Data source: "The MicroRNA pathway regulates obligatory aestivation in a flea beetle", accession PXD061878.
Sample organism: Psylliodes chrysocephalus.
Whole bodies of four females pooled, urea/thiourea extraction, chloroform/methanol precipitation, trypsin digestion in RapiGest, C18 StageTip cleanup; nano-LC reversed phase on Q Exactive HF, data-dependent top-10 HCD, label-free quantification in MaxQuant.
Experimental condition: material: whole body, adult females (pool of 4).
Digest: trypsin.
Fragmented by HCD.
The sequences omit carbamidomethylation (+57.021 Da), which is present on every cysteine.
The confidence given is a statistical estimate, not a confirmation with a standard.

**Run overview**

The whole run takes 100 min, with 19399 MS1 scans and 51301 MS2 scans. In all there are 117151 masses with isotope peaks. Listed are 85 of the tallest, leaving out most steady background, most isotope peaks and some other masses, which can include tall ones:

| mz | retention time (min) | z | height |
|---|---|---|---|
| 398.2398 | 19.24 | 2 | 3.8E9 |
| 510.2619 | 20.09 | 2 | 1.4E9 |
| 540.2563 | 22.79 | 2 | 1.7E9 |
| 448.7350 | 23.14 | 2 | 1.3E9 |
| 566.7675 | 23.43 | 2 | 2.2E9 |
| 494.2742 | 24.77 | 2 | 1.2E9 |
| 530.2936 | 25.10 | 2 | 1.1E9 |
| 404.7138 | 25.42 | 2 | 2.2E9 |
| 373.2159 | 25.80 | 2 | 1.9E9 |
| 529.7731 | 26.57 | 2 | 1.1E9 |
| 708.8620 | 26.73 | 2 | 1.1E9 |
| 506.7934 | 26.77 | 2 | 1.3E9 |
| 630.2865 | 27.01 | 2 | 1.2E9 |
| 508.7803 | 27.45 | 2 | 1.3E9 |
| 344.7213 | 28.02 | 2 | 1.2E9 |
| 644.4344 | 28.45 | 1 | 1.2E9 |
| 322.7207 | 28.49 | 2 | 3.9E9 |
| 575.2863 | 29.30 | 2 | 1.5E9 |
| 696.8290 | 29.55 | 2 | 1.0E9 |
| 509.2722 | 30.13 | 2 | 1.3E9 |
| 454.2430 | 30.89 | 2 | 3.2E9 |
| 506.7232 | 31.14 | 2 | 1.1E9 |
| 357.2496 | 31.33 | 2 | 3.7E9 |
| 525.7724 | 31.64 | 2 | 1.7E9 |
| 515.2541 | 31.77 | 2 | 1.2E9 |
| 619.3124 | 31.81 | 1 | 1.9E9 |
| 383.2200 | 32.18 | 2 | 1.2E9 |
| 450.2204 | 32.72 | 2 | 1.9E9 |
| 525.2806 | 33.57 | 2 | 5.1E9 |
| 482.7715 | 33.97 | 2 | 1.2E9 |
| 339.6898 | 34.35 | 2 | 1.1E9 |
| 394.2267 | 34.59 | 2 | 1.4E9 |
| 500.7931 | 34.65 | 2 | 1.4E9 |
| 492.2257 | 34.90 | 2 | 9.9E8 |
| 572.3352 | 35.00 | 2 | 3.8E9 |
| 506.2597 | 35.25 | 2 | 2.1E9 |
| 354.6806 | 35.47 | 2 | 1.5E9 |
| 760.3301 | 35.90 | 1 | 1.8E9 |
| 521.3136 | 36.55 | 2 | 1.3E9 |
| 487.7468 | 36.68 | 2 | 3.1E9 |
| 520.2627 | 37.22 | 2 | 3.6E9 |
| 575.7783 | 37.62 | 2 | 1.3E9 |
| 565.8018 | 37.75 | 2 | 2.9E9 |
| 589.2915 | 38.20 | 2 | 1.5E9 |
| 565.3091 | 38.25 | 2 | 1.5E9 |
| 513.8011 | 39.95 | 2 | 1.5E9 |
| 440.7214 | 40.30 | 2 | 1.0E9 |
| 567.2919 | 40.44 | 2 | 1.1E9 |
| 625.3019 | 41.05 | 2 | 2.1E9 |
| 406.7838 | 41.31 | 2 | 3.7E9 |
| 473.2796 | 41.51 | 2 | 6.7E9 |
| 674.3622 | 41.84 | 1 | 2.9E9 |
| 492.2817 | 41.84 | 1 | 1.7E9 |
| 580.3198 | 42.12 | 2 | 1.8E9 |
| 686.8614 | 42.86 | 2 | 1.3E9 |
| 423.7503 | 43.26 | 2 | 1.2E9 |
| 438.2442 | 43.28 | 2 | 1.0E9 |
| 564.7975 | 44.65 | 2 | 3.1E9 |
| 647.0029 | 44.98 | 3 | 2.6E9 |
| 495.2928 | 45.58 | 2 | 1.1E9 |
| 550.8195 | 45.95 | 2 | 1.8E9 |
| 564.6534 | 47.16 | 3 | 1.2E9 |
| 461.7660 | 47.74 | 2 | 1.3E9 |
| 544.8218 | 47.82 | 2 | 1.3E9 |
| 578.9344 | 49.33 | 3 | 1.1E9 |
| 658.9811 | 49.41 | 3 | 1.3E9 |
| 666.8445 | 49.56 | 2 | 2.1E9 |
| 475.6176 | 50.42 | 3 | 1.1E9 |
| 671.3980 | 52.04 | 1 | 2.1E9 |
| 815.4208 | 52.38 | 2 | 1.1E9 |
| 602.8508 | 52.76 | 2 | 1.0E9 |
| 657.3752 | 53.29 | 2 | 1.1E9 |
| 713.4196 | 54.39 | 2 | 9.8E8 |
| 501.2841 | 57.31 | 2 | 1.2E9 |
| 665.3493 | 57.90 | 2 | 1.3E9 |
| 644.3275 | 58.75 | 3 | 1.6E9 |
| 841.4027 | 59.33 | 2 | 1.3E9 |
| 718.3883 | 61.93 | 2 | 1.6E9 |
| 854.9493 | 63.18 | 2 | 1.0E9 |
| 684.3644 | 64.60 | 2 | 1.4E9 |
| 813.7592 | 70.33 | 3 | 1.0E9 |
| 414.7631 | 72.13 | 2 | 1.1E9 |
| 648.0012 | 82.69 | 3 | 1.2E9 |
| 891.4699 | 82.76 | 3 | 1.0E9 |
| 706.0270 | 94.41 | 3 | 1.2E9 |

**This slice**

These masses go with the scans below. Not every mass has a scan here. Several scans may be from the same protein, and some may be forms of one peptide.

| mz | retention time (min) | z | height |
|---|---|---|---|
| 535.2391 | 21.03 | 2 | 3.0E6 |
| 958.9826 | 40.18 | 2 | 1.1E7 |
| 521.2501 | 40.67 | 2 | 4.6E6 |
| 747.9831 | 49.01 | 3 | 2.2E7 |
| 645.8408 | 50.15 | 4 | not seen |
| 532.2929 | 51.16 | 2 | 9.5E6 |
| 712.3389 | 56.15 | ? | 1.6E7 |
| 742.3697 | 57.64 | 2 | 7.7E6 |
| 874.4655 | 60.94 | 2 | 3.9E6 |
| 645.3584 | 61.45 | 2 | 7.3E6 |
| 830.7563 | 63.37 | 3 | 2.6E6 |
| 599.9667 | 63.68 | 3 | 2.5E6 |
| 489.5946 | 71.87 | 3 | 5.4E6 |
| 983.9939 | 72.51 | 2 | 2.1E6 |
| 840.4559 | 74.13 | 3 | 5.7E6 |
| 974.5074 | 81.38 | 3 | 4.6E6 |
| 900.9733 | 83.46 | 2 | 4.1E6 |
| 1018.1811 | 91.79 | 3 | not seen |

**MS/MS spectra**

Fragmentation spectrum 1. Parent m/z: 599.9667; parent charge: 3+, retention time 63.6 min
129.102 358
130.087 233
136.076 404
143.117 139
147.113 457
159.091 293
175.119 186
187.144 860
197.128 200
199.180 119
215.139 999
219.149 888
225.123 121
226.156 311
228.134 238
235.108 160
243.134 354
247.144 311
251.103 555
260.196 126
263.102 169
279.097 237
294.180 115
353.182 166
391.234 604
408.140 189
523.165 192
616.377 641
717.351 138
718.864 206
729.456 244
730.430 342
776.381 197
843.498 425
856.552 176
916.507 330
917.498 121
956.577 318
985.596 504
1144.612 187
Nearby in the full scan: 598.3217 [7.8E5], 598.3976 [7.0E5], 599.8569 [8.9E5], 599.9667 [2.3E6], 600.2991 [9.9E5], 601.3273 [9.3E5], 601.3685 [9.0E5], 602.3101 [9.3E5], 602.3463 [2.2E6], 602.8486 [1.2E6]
Sequence: VFDYEDLWNPKPFK
Confidence in the match: 99%
Marked peaks:
  219.149 a2
  616.377 y5
  391.234 y3
  251.103 internal-DY-CO
  147.113 y1
  136.076 immonium Y
  129.102 y1-H2O
  730.430 y6
  916.507 y7
  247.144 b2
  226.156 internal-PK
  159.091 immonium W
  279.097 internal-DY
  130.087 y1-NH3
  718.864 y11²⁺
  776.381 y12²⁺
  523.165 internal-DYED
  408.140 internal-DYE
  1144.612 y9
  263.102 internal-FD
  235.108 internal-FD-CO
  294.180 y2

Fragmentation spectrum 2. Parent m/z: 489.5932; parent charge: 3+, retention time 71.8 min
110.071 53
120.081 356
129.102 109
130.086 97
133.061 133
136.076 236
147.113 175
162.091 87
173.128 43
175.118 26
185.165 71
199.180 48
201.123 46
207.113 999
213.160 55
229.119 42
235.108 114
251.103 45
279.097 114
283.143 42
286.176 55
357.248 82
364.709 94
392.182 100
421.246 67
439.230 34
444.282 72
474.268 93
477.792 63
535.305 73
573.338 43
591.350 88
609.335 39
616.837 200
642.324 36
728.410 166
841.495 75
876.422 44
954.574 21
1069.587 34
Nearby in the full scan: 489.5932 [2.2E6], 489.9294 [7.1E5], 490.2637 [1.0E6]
Sequence: SFYDLLHFSPLK
Confidence in the match: 99%
Marked peaks:
  207.113 a2
  120.081 immonium F
  136.076 immonium Y
  616.837 y10²⁺
  147.113 y1
  728.410 y6
  235.108 b2
  279.097 internal-YD
  129.102 y1-H2O
  392.182 internal-YDL
  130.086 y1-NH3
  364.709 y6²⁺
  591.350 y5
  357.248 y3
  841.495 y7
  535.305 y9²⁺
  444.282 y4
  421.246 y7²⁺
  477.792 y8²⁺
  110.071 immonium H
  201.123 internal-DL-CO
  251.103 internal-YD-CO
  876.422 b7
  573.338 y5-H2O
  229.119 internal-DL
  1069.587 y9
  954.574 y8

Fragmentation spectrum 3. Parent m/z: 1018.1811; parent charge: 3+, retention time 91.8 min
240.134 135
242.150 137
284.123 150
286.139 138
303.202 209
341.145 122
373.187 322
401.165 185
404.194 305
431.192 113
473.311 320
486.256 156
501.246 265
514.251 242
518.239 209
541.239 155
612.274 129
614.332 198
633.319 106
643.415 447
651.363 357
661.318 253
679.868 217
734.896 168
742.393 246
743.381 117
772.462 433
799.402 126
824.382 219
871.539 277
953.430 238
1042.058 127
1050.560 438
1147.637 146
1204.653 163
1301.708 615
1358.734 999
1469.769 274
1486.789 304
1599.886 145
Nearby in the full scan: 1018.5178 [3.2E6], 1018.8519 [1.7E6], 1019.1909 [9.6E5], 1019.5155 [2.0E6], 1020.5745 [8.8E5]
Sequence: GVEDLFYEPFQGAIQGPGEFVEGLGLGVK
Confidence in the match: 99%
Marked peaks:
  1358.734 y14
  1301.708 y13
  643.415 y7
  1050.560 y21²⁺
  772.462 y8
  651.363 y13²⁺
  373.187 internal-PFQ
  473.311 y5
  404.194 internal-FQGA
  1486.789 y15
  1469.769 y15-NH3
  501.246 internal-PFQGA
  661.318 b6
  514.251 b5
  953.430 b8
  824.382 b7
  679.868 y14²⁺
  303.202 y3
  614.332 internal-PFQGAI
  401.165 b4
  734.896 y15-H2O²⁺
  1204.653 y12
  486.256 a5
  284.123 internal-PGE
  1147.637 y11
  1599.886 y16
  286.139 b3
  242.150 internal-IQ
  1042.058 y21-NH3²⁺
  341.145 internal-GPGE
  431.192 internal-PGEF

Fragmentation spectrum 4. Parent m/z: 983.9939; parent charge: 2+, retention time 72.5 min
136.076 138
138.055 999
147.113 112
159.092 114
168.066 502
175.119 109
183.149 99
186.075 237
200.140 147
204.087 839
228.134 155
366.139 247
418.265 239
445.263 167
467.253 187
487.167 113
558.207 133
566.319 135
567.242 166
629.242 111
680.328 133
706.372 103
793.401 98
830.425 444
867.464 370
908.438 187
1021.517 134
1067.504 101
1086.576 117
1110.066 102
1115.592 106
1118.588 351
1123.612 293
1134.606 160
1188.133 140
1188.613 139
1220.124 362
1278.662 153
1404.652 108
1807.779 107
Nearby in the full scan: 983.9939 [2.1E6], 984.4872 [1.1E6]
Sequence: NLSTSWYTAIPDIDVSGK
Confidence in the match: 80%
Other candidates: anything else (20%)
Marked peaks:
  830.425 y8
  228.134 b2
  1278.662 y12
  200.140 a2
  136.076 immonium Y
  159.092 immonium W
  147.113 y1
  1115.592 y11

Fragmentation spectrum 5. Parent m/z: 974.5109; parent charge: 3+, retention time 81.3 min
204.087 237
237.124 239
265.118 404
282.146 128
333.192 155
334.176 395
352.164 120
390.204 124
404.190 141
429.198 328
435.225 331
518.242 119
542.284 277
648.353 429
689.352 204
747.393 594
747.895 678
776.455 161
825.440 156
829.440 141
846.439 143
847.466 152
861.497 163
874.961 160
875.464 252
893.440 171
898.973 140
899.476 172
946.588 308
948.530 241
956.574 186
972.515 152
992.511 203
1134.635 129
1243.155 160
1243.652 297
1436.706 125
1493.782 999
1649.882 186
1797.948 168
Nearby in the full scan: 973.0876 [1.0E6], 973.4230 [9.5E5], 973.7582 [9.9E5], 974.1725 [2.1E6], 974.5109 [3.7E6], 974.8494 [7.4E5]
Sequence: AVYTPTTELFFGVPDFSVTAKPFAWK picked at isotope +2
Confidence in the match: 90%
Marked peaks:
  1493.782 y13
  747.895 y13²⁺ iso1
  747.393 y13²⁺
  648.353 y5
  265.118 internal-YT
  334.176 b3
  435.225 b4
  429.198 internal-PTTE
  1243.652 y22²⁺ iso1
  542.284 internal-PTTEL
  948.530 y8
  237.124 internal-YT-CO
  689.352 internal-PTTELF
  1649.882 y15
  899.476 y16²⁺ iso1
  776.455 y6
  1243.155 y22²⁺
  825.440 y15²⁺
  333.192 y2
  972.515 y17²⁺
  898.973 y16²⁺
  1134.635 y10
  390.204 internal-ELF
  352.164 internal-FFG

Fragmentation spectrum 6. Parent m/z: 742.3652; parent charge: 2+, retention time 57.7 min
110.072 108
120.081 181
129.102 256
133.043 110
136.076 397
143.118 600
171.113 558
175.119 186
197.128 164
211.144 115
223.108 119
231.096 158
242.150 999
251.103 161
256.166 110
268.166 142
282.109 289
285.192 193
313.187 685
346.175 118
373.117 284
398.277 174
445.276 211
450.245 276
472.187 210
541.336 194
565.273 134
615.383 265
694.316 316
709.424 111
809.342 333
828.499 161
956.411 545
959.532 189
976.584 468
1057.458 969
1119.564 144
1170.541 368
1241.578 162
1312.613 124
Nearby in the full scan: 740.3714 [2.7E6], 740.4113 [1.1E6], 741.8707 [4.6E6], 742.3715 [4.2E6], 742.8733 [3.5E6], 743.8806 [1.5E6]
Sequence: GIAALTFDEDFQR picked at isotope +1
Confidence in the match: 99%
Marked peaks:
  242.150 b3
  1057.458 y8
  313.187 b4
  143.118 a2
  171.113 b2
  956.411 y7
  1170.541 y9
  809.342 y6
  694.316 y5
  450.245 y3
  285.192 a4
  175.119 y1
  120.081 immonium F
  1241.578 y10
  565.273 y4
  1312.613 y11
  256.166 internal-IAA

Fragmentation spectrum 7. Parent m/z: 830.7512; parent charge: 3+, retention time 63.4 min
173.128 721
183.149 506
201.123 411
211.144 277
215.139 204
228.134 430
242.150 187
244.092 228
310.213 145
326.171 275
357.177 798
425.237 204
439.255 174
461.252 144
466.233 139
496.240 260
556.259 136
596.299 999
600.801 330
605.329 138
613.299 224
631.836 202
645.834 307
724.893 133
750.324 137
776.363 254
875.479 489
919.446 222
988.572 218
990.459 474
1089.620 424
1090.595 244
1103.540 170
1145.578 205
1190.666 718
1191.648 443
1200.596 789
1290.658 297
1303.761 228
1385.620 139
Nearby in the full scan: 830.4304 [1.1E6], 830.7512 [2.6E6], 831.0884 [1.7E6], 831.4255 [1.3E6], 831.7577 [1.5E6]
Sequence: SIIQVHNHFDVPIDVYFMTSK
Confidence in the match: 90%
Marked peaks:
  596.299 b10²⁺
  1200.596 y10
  173.128 a2
  183.149 internal-PI-CO
  990.459 y8
  228.134 internal-QV
  201.123 b2
  600.801 y10²⁺
  645.834 b11²⁺
  1290.658 b11
  211.144 internal-PI
  326.171 internal-PID
  776.363 y6
  613.299 y5
  1145.578 y19²⁺
  425.237 b4-NH3
  242.150 internal-IQ
  1103.540 y9
  310.213 internal-VPI
  466.233 y4

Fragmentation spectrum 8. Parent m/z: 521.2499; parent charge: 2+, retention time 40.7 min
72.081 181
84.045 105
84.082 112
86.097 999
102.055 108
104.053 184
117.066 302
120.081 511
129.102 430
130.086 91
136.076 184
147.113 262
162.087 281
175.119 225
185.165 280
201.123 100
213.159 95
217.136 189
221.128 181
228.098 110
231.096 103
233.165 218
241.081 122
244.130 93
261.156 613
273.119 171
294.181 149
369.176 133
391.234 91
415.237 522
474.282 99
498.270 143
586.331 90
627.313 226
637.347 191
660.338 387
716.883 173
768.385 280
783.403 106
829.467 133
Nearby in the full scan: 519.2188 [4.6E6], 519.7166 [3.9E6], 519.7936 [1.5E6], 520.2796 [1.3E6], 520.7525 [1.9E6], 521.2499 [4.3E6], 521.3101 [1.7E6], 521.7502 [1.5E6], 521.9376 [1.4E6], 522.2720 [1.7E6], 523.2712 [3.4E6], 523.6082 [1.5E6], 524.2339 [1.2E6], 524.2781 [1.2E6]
Sequence: EEGVEGFFK
Confidence in the match: 90%
Marked peaks:
  120.081 immonium F
  129.102 y1-H2O
  147.113 y1
  627.313 y5
  72.081 immonium V
  294.181 y2
  498.270 y4
  241.081 b2-H2O
  84.082 immonium K-NH3
  102.055 a1
  783.403 y7
  84.045 immonium E-H2O
  231.096 a2
  130.086 y1-NH3

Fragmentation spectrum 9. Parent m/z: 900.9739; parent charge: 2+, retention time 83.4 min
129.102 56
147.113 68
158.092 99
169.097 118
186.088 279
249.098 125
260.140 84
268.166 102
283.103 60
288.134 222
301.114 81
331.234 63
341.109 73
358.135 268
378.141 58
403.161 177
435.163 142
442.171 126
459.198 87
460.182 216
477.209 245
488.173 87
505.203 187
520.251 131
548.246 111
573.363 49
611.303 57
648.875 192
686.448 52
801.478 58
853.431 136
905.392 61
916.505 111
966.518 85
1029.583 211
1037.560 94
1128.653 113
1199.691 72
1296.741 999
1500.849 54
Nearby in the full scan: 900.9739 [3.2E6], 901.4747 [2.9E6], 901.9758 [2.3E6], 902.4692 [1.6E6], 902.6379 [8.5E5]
Sequence: NADGFPAVIDDLEIALK
Confidence in the match: 99%
Marked peaks:
  1296.741 y12
  186.088 b2
  358.135 b4
  477.209 a5
  1029.583 y9
  648.875 y12²⁺
  505.203 b5
  169.097 internal-PA
  1128.653 y10
  916.505 y8
  268.166 internal-PAV
  158.092 a2
  488.173 b5-NH3
  301.114 b3
  341.109 b4-NH3
  1199.691 y11
  147.113 y1
  331.234 y3
  283.103 b3-H2O
  801.478 y7
  611.303 internal-PAVIDD
  129.102 y1-H2O
  1500.849 y14
  686.448 y6
  573.363 y5

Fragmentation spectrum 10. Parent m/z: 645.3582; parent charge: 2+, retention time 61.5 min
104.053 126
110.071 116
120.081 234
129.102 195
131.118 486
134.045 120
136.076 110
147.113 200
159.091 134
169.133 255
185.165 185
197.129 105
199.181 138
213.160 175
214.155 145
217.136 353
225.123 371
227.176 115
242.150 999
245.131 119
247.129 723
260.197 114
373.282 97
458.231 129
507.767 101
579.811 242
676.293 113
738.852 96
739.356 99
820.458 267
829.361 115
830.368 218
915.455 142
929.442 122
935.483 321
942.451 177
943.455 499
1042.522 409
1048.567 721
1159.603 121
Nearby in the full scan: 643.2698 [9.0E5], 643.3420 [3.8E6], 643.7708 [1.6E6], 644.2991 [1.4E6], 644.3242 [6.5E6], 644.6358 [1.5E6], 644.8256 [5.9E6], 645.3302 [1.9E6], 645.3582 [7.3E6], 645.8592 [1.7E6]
Sequence: IQLDGFNEILK
Confidence in the match: 99%
Marked peaks:
  242.150 b2
  1048.567 y9
  225.123 b2-NH3
  935.483 y8
  820.458 y7
  579.811 y10-H2O²⁺
  120.081 immonium F
  147.113 y1
  129.102 y1-H2O
  214.155 a2
  199.181 internal-IL-CO
  1159.603 y10-NH3
  227.176 internal-IL
  260.197 y2
  373.282 y3

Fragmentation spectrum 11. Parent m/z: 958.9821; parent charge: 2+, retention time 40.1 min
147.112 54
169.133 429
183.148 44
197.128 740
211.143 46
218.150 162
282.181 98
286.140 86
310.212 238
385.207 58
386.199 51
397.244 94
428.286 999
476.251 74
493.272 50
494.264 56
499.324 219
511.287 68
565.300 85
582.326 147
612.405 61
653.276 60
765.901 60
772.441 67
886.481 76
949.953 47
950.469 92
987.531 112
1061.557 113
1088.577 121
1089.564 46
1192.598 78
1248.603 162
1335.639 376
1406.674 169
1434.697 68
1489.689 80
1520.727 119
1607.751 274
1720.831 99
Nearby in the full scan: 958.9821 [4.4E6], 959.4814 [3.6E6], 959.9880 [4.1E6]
Sequence: unknown

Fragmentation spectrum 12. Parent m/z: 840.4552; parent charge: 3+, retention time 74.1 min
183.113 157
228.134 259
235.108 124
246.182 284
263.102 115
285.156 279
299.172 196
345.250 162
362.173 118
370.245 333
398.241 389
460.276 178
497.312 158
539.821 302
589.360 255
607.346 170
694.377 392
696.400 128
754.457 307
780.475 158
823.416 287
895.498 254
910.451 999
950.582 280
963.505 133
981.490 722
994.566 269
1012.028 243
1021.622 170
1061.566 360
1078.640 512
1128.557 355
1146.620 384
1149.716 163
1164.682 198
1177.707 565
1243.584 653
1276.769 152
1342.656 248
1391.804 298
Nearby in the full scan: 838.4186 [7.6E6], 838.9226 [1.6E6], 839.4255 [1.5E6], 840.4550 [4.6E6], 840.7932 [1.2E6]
Sequence: GAVGLVTRPVAGVVDFASESFDVVK
Confidence in the match: 99%
Marked peaks:
  910.451 y8
  981.490 y9
  1243.584 y11
  1177.707 b13
  1078.640 b12
  694.377 y6
  398.241 b5
  1146.620 y22²⁺
  1061.566 y20²⁺
  1128.557 y10
  370.245 a5
  754.457 b8
  539.821 b12²⁺
  1391.804 b15
  823.416 y7
  246.182 y2
  950.582 b10
  285.156 b4
  228.134 b3
  589.360 b13²⁺
  1342.656 y12
  1012.028 y19²⁺
  460.276 y4
  1021.622 b11
  607.346 y5
  1149.716 a13
  345.250 y3
  497.312 b6
  1276.769 b14
  696.400 b15²⁺
  235.108 internal-SF
  362.173 internal-VDF
  263.102 internal-DF

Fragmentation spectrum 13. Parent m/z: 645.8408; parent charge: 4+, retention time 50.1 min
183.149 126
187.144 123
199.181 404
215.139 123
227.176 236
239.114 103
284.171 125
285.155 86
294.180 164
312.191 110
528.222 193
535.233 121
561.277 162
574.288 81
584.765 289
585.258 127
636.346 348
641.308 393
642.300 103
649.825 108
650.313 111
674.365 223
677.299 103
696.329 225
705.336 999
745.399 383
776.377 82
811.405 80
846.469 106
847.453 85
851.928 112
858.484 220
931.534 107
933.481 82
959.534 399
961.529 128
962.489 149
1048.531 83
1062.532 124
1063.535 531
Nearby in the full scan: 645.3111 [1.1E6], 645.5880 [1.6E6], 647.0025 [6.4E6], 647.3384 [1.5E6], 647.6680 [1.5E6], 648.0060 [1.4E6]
Sequence: HTTMQTSMHLLQPLTLAINYHK picked at isotope +2
Confidence in the match: 99%
Marked peaks:
  705.336 b12²⁺
  199.181 internal-LL-CO
  959.534 y8
  641.308 b11²⁺
  745.399 y6
  584.765 b10²⁺
  227.176 internal-LL
  696.329 b12-H2O²⁺
  674.365 y5
  858.484 y7
  528.222 b9²⁺
  294.180 internal-PLT-H2O
  561.277 y4
  284.171 y2
  187.144 internal-LT-CO
  215.139 internal-LT
  851.928 b15-H2O²⁺
  312.191 internal-PLT
  239.114 b2
  574.288 b15³⁺
  811.405 b21³⁺

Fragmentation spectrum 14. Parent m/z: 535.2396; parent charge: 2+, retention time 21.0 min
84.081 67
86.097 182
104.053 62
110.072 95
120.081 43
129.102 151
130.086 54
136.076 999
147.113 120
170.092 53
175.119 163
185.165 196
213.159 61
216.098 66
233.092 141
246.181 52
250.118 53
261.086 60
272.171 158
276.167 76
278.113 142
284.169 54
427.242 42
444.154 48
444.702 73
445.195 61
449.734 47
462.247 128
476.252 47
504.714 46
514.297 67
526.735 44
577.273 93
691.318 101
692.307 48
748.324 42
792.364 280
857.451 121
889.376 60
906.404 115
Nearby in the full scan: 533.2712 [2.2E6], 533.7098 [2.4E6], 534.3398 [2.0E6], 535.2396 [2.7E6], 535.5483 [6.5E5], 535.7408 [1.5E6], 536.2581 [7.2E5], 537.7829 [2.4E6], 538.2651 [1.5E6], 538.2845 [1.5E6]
Sequence: YNTNDWTR
Confidence in the match: 99%
Marked peaks:
  136.076 immonium Y
  792.364 y6
  175.119 y1
  278.113 b2
  462.247 y3
  906.404 y7
  691.318 y5
  577.273 y4
  276.167 y2
  444.702 y7-H2O²⁺
  216.098 internal-NT
  445.195 y7-NH3²⁺
  889.376 y7-NH3
  261.086 b2-NH3
  250.118 a2

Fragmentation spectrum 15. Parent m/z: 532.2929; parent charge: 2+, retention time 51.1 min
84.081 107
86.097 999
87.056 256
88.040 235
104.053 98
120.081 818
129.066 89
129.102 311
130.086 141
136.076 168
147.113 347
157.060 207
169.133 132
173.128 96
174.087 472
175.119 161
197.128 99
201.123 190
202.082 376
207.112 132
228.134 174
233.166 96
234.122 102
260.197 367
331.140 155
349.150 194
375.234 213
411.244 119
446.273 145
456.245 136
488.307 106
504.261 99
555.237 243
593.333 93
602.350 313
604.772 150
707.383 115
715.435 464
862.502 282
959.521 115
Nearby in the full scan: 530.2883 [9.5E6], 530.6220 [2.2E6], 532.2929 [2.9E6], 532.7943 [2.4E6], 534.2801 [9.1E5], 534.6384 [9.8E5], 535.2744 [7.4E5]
Sequence: NSFLNLDIK
Confidence in the match: 99%
Marked peaks:
  86.097 immonium L/I
  120.081 immonium F
  174.087 a2
  715.435 y6
  202.082 b2
  260.197 y2
  147.113 y1
  602.350 y5
  129.102 y1-H2O
  862.502 y7
  87.056 a1
  88.040 immonium D
  349.150 b3
  228.134 internal-LN
  331.140 b3-H2O
  130.086 y1-NH3
  456.245 internal-LNLD
  84.081 immonium K-NH3
  488.307 y4

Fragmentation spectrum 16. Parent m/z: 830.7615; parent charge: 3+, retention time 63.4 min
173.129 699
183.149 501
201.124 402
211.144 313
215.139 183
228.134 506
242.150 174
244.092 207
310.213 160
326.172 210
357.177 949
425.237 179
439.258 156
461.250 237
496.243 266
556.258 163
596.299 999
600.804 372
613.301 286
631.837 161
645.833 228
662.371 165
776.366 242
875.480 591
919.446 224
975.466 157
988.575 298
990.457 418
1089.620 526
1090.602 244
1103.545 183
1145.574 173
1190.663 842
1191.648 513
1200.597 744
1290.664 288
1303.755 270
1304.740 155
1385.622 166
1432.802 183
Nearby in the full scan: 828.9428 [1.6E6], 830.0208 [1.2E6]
The same precursor as scan 7 and at about the same time. Recurring here: scan 7's b11²⁺, y5, y6, y8, y9, y10, y10²⁺ and y19²⁺.
Sequence: SIIQVHNHFDVPIDVYFMTSK
Confidence in the match: 90%
Marked peaks:
  596.299 b10²⁺
  1200.597 y10
  173.129 a2
  990.457 y8
  201.124 b2
  600.804 y10²⁺
  1290.664 b11
  613.301 y5
  776.366 y6
  645.833 b11²⁺
  326.172 internal-PID
  1103.545 y9
  425.237 b4-NH3
  1145.574 y19²⁺
  310.213 internal-VPI
  975.466 y16²⁺

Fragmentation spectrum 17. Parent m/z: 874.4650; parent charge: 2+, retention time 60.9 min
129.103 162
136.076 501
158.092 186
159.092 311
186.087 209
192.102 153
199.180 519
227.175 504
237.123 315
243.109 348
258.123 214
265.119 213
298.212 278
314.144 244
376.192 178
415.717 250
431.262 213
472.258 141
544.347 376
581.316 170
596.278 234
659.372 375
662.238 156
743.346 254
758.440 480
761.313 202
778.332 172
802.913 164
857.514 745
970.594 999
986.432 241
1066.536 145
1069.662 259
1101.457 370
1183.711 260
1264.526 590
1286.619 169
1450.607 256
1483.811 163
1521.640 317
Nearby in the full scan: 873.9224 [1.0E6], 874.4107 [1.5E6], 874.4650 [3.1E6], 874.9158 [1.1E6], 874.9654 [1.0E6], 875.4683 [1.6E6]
Sequence: YTGNENVIVVDLGNLK
Confidence in the match: 99%
Marked peaks:
  970.594 y9
  857.514 y8
  136.076 immonium Y
  758.440 y7
  544.347 y5
  659.372 y6
  237.123 a2
  1183.711 y11
  1069.662 y10
  265.119 b2
  431.262 y4
  761.313 b7-NH3
  778.332 b7
  1483.811 y14
  129.103 y1-H2O
  662.238 b6-NH3
Likely also present: LIAWYDNEFGYSNR/2 at m/z 874.41, with b2 227.175, b3 298.212, y3 376.192, y5 596.278, y6 743.346, y8 986.432, y9 1101.457, y10 1264.526, y11 1450.607, y12 1521.640

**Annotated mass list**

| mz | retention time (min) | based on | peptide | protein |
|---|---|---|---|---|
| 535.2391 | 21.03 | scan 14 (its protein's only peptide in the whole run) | YNTNDWTR | NADH dehydrogenase [ubiquinone] 1 beta subcomplex subunit 6 (A0A9P0DC13) (rests on one peptide) |
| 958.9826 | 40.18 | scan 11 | unknown | - |
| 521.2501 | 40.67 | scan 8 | EEGVEGFFK | Vacuolar protein sorting-associated protein (A0A9P0CGT8) |
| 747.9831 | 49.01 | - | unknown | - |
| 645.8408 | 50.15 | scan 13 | HTTMQTSMHLLQPLTLAINYHK picked at isotope +2 | Vacuolar protein sorting-associated protein (A0A9P0CGT8) |
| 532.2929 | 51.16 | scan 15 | NSFLNLDIK | Vacuolar protein sorting-associated protein (A0A9P0CGT8) |
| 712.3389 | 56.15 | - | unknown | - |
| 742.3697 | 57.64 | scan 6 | GIAALTFDEDFQR picked at isotope +1 | Vacuolar protein sorting-associated protein (A0A9P0CGT8) |
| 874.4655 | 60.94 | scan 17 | YTGNENVIVVDLGNLK | Vacuolar protein sorting-associated protein (A0A9P0CGT8) |
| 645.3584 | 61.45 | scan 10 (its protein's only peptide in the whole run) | IQLDGFNEILK | Uncharacterized protein (A0A9P0G9K3) (rests on one peptide) |
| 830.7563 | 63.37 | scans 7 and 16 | SIIQVHNHFDVPIDVYFMTSK | Vacuolar protein sorting-associated protein (A0A9P0CGT8) |
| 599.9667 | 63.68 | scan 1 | VFDYEDLWNPKPFK | Vacuolar protein sorting-associated protein (A0A9P0CGT8) |
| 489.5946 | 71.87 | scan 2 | SFYDLLHFSPLK | Vacuolar protein sorting-associated protein (A0A9P0CGT8) |
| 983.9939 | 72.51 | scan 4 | NLSTSWYTAIPDIDVSGK (uncertain) | Vacuolar protein sorting-associated protein (A0A9P0CGT8), if the peptide is right |
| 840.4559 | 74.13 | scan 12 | GAVGLVTRPVAGVVDFASESFDVVK | Vacuolar protein sorting-associated protein (A0A9P0CGT8) |
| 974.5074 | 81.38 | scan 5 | AVYTPTTELFFGVPDFSVTAKPFAWK picked at isotope +2 | Vacuolar protein sorting-associated protein (A0A9P0CGT8) |
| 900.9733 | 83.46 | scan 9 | NADGFPAVIDDLEIALK | Vacuolar protein sorting-associated protein (A0A9P0CGT8) |
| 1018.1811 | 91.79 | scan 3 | GVEDLFYEPFQGAIQGPGEFVEGLGLGVK | Vacuolar protein sorting-associated protein (A0A9P0CGT8) |

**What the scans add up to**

- Scans 1, 2, 3, 5, 6, 7, 8, 9, 12, 13, 15, 16 and 17: 12 peptides of Vacuolar protein sorting-associated protein (PSYICH_LOCUS2073, A0A9P0CGT8). These scans cover residues 664-679, 742-763, 1240-1265, 1694-1707, 2023-2043, 2065-2090, 2823-2834, 2932-2960, 2984-2996, 3041-3049 and 3054-3078 of its 3226 residues. Scan 4 may belong here too.